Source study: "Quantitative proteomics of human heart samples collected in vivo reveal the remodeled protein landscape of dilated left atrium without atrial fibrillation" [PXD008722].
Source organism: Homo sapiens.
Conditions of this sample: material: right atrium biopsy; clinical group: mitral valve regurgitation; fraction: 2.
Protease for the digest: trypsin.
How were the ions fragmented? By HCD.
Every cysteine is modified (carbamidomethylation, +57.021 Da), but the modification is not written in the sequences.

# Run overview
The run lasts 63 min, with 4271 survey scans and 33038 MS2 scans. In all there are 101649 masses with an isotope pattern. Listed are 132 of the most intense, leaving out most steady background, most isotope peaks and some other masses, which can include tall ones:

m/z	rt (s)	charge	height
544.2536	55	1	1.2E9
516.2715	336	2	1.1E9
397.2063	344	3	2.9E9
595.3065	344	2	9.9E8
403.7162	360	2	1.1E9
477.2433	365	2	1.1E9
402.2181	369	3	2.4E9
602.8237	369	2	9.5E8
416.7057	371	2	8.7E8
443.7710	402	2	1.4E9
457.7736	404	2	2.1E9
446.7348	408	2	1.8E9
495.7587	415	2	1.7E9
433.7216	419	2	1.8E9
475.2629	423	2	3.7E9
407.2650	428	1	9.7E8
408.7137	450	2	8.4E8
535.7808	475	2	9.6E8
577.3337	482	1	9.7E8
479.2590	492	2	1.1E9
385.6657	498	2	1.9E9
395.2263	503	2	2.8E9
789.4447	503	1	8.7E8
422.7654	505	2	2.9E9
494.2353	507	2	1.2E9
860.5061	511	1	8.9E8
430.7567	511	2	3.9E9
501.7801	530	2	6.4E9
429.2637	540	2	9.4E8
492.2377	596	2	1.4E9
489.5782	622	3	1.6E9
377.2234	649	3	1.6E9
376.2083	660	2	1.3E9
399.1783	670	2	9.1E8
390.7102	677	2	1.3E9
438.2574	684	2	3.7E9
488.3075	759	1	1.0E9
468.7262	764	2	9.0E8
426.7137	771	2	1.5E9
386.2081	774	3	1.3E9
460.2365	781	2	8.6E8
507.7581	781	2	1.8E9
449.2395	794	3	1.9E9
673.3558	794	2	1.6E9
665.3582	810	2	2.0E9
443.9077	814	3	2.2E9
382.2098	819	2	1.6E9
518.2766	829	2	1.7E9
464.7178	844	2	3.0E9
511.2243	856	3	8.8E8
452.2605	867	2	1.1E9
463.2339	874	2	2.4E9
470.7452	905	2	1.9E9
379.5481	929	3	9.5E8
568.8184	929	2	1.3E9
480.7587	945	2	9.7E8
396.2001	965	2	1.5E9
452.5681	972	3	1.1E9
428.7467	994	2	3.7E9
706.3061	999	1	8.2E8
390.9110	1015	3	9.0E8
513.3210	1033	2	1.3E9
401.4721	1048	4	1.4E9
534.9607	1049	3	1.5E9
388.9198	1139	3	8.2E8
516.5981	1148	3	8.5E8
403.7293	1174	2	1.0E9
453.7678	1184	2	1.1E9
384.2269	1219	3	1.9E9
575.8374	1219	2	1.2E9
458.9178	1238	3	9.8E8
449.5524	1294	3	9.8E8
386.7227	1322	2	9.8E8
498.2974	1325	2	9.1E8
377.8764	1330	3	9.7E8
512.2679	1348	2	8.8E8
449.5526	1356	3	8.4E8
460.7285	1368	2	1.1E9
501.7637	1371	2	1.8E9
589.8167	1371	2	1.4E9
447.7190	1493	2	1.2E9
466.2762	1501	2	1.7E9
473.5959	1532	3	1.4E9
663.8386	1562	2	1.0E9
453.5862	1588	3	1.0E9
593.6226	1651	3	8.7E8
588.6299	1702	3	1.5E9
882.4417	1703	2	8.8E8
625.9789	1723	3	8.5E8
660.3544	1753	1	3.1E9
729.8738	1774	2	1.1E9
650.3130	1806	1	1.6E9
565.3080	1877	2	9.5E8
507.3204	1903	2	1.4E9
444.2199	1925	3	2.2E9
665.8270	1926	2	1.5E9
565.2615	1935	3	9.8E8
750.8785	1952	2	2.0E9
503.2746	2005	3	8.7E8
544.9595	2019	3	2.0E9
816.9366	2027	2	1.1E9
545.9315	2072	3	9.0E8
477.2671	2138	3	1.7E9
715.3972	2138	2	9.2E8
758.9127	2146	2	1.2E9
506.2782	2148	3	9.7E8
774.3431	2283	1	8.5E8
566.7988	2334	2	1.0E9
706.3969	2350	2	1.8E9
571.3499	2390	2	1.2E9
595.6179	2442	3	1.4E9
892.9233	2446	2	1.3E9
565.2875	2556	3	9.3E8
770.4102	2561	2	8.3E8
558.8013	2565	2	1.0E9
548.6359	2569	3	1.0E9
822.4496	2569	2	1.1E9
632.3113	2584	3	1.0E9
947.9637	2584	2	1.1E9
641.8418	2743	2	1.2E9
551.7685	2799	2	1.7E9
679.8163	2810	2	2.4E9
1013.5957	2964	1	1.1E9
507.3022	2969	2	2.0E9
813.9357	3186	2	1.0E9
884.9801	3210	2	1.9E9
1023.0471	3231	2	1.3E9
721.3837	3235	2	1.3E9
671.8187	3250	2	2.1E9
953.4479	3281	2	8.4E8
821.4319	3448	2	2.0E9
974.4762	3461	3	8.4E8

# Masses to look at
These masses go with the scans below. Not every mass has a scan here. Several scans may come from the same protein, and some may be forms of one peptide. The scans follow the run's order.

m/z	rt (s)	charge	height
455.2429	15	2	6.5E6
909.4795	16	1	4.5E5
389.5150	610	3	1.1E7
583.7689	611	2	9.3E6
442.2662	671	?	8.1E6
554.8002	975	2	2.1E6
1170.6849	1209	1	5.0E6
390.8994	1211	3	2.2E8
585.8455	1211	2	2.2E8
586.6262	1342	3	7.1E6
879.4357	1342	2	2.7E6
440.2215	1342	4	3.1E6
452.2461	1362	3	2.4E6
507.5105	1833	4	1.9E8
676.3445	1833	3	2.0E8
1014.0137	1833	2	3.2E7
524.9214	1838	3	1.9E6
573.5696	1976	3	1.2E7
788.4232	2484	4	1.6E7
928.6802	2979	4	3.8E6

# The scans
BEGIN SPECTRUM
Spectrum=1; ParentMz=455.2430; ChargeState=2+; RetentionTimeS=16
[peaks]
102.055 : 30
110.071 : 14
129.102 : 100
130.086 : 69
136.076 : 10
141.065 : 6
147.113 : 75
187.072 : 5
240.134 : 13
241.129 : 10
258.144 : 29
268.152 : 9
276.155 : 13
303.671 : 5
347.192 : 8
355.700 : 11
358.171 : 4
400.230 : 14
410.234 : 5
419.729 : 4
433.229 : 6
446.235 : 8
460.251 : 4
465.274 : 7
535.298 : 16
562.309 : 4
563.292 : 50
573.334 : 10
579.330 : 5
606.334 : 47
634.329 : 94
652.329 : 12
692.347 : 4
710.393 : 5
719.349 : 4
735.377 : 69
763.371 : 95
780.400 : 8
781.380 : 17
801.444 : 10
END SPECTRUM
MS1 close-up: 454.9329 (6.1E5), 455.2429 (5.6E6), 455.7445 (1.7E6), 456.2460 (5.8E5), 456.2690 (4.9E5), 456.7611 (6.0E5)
Explained peaks:
147.113 → y1
276.155 → y2
347.192 → y3
652.329 → y6
400.230 → b4
563.292 → b5
634.329 → b6
763.371 → b7
129.102 → y1-18
130.086 → y1-17
258.144 → y2-18
241.129 → b2-17
535.298 → a5
606.334 → a6
735.377 → a7
446.235 → precursor-18(2+)
102.055 → imm E
136.076 → imm Y
Leading candidate: TRAAYAEK
Reliability: high, 99%

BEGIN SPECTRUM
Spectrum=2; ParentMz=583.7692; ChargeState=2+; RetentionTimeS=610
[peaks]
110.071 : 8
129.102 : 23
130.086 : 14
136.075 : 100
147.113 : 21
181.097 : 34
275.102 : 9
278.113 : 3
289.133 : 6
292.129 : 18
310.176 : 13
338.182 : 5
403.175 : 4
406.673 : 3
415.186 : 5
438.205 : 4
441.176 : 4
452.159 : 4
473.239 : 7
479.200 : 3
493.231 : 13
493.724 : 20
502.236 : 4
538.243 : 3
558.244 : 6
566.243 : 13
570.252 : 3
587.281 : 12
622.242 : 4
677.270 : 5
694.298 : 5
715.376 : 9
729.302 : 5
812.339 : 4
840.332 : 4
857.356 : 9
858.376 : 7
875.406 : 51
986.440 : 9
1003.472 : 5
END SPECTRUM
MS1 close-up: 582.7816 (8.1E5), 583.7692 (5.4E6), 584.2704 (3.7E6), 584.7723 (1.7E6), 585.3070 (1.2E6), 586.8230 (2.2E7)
Explained peaks:
147.113 → y1
310.176 → y2
473.239 → y3
587.281 → y4
715.376 → y5
875.406 → y6
438.205 → y6(2+)
1003.472 → y7
502.236 → y7(2+)
292.129 → b2
452.159 → b3
694.298 → b5
857.356 → b6
129.102 → y1-18
130.086 → y1-17
570.252 → y4-17
858.376 → y6-17
986.440 → y7-17
493.724 → y7-17(2+)
275.102 → b2-17
677.270 → b5-17
840.332 → b6-17
278.113 → NY internal
289.133 → CK internal
403.175 → CKN internal
441.176 → NYY internal
136.075 → imm Y
Leading candidate: YQCKNYYK
Reliability: high, 99%

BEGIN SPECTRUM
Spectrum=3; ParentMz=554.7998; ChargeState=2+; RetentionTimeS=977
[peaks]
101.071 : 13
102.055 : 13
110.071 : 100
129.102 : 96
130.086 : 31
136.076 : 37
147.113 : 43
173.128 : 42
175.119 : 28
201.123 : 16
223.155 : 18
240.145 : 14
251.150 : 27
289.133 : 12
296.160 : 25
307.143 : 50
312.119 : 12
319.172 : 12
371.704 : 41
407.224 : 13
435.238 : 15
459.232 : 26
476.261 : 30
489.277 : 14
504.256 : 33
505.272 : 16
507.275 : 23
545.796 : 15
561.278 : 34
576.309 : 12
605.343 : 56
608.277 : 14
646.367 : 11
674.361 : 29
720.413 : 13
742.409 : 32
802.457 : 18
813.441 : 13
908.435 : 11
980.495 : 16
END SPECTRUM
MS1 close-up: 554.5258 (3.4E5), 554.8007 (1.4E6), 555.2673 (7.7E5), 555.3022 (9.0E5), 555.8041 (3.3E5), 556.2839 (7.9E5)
Explained peaks:
147.113 → y1
307.143 → y2
435.238 → y3
605.343 → y5
742.409 → y6
371.704 → y6(2+)
813.441 → y7
407.224 → y7(2+)
296.160 → b3
504.256 → b5
561.278 → b6
674.361 → b7
802.457 → b8
129.102 → y1-18
130.086 → y1-17
289.133 → y2-18
476.261 → a5
646.367 → a7
545.796 → precursor-18(2+)
101.071 → imm Q
110.071 → imm H
Leading candidate: [Gln->pyro-Glu]-QALAHGLKCK
Reliability: high, 99%

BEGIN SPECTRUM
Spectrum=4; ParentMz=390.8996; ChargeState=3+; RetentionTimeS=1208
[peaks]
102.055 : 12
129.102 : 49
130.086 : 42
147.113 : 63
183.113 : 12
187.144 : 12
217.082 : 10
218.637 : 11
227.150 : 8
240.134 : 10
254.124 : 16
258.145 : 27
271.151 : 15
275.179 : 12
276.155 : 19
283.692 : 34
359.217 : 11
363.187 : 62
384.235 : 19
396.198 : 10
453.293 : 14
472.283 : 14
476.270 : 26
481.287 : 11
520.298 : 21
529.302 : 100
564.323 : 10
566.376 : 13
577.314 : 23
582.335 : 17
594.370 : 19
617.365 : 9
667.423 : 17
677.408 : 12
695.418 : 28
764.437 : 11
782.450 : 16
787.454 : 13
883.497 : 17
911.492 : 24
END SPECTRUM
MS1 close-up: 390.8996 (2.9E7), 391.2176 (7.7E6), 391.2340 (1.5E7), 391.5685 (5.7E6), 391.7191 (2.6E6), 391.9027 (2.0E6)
Explained peaks:
147.113 → y1
276.155 → y2
363.187 → y3
476.270 → y4
577.314 → y5
787.454 → y7
472.283 → y8(2+)
529.302 → y9(2+)
384.235 → b3
481.287 → b4
594.370 → b5
695.418 → b6
129.102 → y1-18
130.086 → y1-17
258.145 → y2-18
520.298 → y9-18(2+)
677.408 → b6-18
453.293 → a4
566.376 → a5
667.423 → a6
217.082 → SE internal
271.151 → NR internal
102.055 → imm E
Leading candidate: LNRPLTLSEK
Reliability: high, 99%

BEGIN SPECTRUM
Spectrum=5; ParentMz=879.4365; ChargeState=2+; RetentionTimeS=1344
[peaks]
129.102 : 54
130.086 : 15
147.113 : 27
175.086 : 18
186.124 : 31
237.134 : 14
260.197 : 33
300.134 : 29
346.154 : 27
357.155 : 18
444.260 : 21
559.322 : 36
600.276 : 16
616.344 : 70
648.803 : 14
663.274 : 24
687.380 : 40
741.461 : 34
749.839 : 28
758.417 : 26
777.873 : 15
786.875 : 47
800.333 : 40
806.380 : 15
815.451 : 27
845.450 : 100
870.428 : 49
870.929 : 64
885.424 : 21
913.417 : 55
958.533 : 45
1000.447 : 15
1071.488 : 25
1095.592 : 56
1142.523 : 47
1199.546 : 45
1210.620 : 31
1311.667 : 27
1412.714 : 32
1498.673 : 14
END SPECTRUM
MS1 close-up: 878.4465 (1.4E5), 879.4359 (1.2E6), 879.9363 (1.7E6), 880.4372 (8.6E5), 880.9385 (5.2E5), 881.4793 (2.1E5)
Explained peaks:
147.113 → y1
260.197 → y2
559.322 → y4
616.344 → y5
687.380 → y6
758.417 → y7
845.450 → y8
958.533 → y9
1095.592 → y10
1210.620 → y11
1311.667 → y12
1412.714 → y13
786.875 → y14(2+)
186.124 → b2
346.154 → b3
663.274 → b6
800.333 → b7
913.417 → b8
1000.447 → b9
1071.488 → b10
1142.523 → b11
1199.546 → b12
600.276 → b12(2+)
648.803 → b13(2+)
1498.673 → b14
749.839 → b14(2+)
806.380 → b15(2+)
129.102 → y1-18
130.086 → y1-17
444.260 → y3-18
777.873 → y14-18(2+)
885.424 → a8
870.428 → precursor-18(2+)
300.134 → PW[Oxidation] internal
357.155 → GPW[Oxidation] internal
870.929 → precursor-18(2+) isotope
Leading candidate: GKCTTDHISAAGPW[Oxidation]LK
Reliability: fairly high, 90%

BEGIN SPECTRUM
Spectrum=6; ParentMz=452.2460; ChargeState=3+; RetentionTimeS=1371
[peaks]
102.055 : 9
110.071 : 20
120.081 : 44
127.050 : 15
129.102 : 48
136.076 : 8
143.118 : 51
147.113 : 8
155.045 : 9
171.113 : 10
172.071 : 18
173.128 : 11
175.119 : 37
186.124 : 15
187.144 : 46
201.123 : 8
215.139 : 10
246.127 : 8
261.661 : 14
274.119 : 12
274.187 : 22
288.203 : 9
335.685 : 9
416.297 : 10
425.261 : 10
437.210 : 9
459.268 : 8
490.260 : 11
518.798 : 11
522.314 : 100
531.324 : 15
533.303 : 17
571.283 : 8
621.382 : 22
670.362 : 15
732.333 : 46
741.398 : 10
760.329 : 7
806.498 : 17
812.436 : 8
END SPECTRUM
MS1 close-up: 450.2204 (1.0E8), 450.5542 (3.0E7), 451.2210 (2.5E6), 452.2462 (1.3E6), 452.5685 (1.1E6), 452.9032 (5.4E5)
Explained peaks:
175.119 → y1
288.203 → y2
425.261 → y3
522.314 → y4
261.661 → y4(2+)
621.382 → y5
806.498 → y7
518.798 → y9(2+)
172.071 → b2
459.268 → y8-18(2+)
155.045 → b2-17
186.124 → GK internal
102.055 → imm E
110.071 → imm H
120.081 → imm F
Leading candidate: GNFTEGKVPHIR
Reliability: high, 99%

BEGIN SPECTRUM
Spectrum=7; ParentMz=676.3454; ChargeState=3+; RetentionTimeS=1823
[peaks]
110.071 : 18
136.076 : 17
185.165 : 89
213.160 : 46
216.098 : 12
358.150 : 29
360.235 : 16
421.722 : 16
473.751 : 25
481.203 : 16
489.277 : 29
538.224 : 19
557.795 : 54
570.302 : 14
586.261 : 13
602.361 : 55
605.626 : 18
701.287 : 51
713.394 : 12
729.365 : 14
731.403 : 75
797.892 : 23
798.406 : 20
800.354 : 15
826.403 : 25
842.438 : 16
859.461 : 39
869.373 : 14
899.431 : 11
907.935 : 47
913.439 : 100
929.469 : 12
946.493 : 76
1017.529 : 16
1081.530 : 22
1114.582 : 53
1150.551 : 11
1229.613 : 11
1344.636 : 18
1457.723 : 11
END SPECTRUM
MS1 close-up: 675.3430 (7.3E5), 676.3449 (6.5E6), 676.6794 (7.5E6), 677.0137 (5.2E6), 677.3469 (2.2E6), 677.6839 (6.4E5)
Explained peaks:
360.235 → y3
489.277 → y4
602.361 → y5
731.403 → y6
859.461 → y7
946.493 → y8
473.751 → y8(2+)
1017.529 → y9
1114.582 → y10
557.795 → y10(2+)
1229.613 → y11
1344.636 → y12
1457.723 → y13
729.365 → y13(2+)
797.892 → y14(2+)
826.403 → y15(2+)
907.935 → y16(2+)
605.626 → y16(3+)
213.160 → b2
570.302 → b5
798.406 → b7
913.439 → b8
1081.530 → b10
713.394 → y6-18
842.438 → y7-17
421.722 → y7-17(2+)
929.469 → y8-17
1150.551 → b11-18
185.165 → a2
216.098 → SQ internal
358.150 → YGH internal
481.203 → HLDD internal
110.071 → imm H
136.076 → imm Y
Leading candidate: IVYGHLDDPASQEIERGK
Reliability: high, 99%

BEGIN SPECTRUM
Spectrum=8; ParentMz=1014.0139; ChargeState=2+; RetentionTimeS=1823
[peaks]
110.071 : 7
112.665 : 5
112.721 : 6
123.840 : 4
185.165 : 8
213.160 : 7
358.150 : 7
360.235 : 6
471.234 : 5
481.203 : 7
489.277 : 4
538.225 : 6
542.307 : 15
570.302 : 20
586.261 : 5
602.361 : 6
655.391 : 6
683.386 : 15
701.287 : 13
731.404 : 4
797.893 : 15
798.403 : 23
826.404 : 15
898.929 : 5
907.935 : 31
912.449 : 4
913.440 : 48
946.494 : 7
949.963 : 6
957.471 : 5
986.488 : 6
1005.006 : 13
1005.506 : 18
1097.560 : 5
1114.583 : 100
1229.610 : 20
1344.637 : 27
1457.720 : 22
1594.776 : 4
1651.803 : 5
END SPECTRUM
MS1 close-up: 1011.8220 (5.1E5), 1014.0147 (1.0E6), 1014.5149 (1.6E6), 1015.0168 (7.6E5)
The same neutral mass as scan 7, at another charge and at about the same time. Shared peaks include that scan's y8, y10, y11, y12, y13, y14(2+), y15(2+) and y16(2+).
Explained peaks:
360.235 → y3
489.277 → y4
602.361 → y5
731.404 → y6
946.494 → y8
1114.583 → y10
1229.610 → y11
1344.637 → y12
1457.720 → y13
1594.776 → y14
797.893 → y14(2+)
1651.803 → y15
826.404 → y15(2+)
907.935 → y16(2+)
957.471 → y17(2+)
213.160 → b2
570.302 → b5
683.386 → b6
913.440 → b8
912.449 → b16(2+)
1097.560 → y10-17
898.929 → y16-18(2+)
185.165 → a2
542.307 → a5
655.391 → a6
1005.006 → precursor-18(2+)
1005.506 → precursor-17(2+)
358.150 → YGH internal
471.234 → YGHL internal
481.203 → HLDD internal
110.071 → imm H
Leading candidate: IVYGHLDDPASQEIERGK
Reliability: high, 99%

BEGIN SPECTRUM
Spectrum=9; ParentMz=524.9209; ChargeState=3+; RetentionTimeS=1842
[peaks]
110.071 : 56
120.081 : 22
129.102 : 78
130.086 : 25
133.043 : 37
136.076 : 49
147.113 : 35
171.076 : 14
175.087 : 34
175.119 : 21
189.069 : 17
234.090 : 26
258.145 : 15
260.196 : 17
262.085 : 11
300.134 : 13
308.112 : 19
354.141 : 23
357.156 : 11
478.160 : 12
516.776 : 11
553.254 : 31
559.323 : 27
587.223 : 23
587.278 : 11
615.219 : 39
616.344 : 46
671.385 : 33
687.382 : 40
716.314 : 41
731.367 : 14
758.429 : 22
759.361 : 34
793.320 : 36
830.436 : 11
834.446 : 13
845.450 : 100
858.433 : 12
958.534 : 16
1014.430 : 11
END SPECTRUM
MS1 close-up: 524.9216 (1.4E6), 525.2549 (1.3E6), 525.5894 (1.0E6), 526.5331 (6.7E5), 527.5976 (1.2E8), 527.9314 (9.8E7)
Against scan 5, the neutral mass is about 185.12 Da lighter. Shared peaks include scan 5's y1, y2, y4, y5, y6, y8 and y9. Shifted by that mass: scan 5's b6 to 478.160 (b4 here), b7 to 615.219 (b5 here), b12 to 1014.430 (b10 here).
Explained peaks:
147.113 → y1
260.196 → y2
559.323 → y4
616.344 → y5
687.382 → y6
845.450 → y8
958.534 → y9
262.085 → b2
478.160 → b4
615.219 → b5
308.112 → b5(2+)
1014.430 → b10
129.102 → y1-18
130.086 → y1-17
133.043 → a1
234.090 → a2
587.223 → a5
300.134 → PW[Oxidation] internal
354.141 → TDH internal
357.156 → GPW[Oxidation] internal
110.071 → imm H
Leading candidate: CTTDHISAAGPW[Oxidation]LK
Reliability: medium, 70%
Competing matches: CTTDHISAAGP[Oxidation]WLK (very low, 5%)
The peaks do not settle the modification site.

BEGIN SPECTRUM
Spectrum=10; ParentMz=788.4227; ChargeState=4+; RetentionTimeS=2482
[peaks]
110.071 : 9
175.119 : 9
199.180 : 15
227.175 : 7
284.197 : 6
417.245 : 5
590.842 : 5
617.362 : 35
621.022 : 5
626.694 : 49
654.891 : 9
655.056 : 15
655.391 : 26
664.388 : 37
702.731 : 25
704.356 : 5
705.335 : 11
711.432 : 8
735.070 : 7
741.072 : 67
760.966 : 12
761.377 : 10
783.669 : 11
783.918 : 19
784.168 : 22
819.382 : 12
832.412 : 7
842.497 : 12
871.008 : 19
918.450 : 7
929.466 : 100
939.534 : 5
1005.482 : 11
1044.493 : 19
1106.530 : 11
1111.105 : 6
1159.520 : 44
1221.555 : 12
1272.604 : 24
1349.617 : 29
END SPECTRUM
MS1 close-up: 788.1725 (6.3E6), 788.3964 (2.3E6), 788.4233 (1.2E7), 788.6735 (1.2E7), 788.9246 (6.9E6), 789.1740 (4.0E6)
Explained peaks:
175.119 → y1
417.245 → y3
761.377 → y6
832.412 → y7
929.466 → y8
1044.493 → y9
1159.520 → y10
1272.604 → y11
705.335 → y12(2+)
590.842 → b10(2+)
654.891 → b11(2+)
711.432 → b12(2+)
760.966 → b13(2+)
842.497 → b14(2+)
871.008 → b15(2+)
939.534 → b16(2+)
626.694 → b16(3+)
664.388 → b17(3+)
702.731 → b18(3+)
1111.105 → b19(2+)
741.072 → b19(3+)
783.669 → precursor-18(4+)
783.918 → precursor-17(4+)
110.071 → imm H
655.391 → b11(2+) isotope
784.168 → precursor-17(4+) isotope
Leading candidate: RLNRPLTLSEKIVYGHLDDPASQEIER with an M+1 precursor
Reliability: high, 99%

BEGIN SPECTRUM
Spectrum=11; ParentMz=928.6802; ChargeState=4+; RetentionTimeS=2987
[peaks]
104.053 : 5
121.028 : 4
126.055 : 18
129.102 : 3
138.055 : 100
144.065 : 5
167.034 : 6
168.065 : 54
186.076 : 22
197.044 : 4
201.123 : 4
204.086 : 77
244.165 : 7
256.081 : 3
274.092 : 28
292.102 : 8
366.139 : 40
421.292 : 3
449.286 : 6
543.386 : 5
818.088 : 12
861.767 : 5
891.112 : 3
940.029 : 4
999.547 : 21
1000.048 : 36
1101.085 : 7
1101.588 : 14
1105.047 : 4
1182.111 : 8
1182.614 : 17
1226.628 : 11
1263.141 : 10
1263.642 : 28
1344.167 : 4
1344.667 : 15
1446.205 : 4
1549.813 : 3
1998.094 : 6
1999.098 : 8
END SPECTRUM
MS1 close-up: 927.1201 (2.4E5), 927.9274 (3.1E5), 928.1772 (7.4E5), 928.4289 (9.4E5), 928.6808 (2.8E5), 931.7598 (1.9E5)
Explained peaks: none made
Leading candidate: no confident match

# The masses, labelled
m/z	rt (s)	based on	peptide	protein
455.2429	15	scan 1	TRAAYAEK	PGP
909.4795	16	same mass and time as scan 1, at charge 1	TRAAYAEK	PGP
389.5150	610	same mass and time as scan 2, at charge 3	YQCKNYYK	HP
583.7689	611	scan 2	YQCKNYYK	HP
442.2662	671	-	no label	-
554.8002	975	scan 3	[Gln->pyro-Glu]-QALAHGLKCK	ACO2
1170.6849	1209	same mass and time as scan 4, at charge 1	LNRPLTLSEK	ACO2
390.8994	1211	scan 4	LNRPLTLSEK	ACO2
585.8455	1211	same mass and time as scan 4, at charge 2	LNRPLTLSEK	ACO2
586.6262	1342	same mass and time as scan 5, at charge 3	GKCTTDHISAAGPW[Oxidation]LK	ACO2
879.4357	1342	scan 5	GKCTTDHISAAGPW[Oxidation]LK	ACO2
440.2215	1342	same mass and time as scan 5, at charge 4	GKCTTDHISAAGPW[Oxidation]LK	ACO2
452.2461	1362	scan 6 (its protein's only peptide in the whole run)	GNFTEGKVPHIR	STK33 (rests on one peptide)
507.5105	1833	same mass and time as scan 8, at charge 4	IVYGHLDDPASQEIERGK	ACO2
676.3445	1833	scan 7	IVYGHLDDPASQEIERGK	ACO2
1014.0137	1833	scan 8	IVYGHLDDPASQEIERGK	ACO2
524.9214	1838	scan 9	CTTDHISAAGPW[Oxidation]LK (uncertain)	ACO2, if the peptide is right
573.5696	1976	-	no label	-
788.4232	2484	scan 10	RLNRPLTLSEKIVYGHLDDPASQEIER with an M+1 precursor	ACO2
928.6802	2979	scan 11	no label	-

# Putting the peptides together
- Scans 3, 4, 5, 7, 8 and 10: 5 peptides of Aconitate hydratase, mitochondrial (ACO2, Q99798). These scans cover residues 58-86, 402-411 and 590-605 of its 780 residues. Scan 9 may belong here too.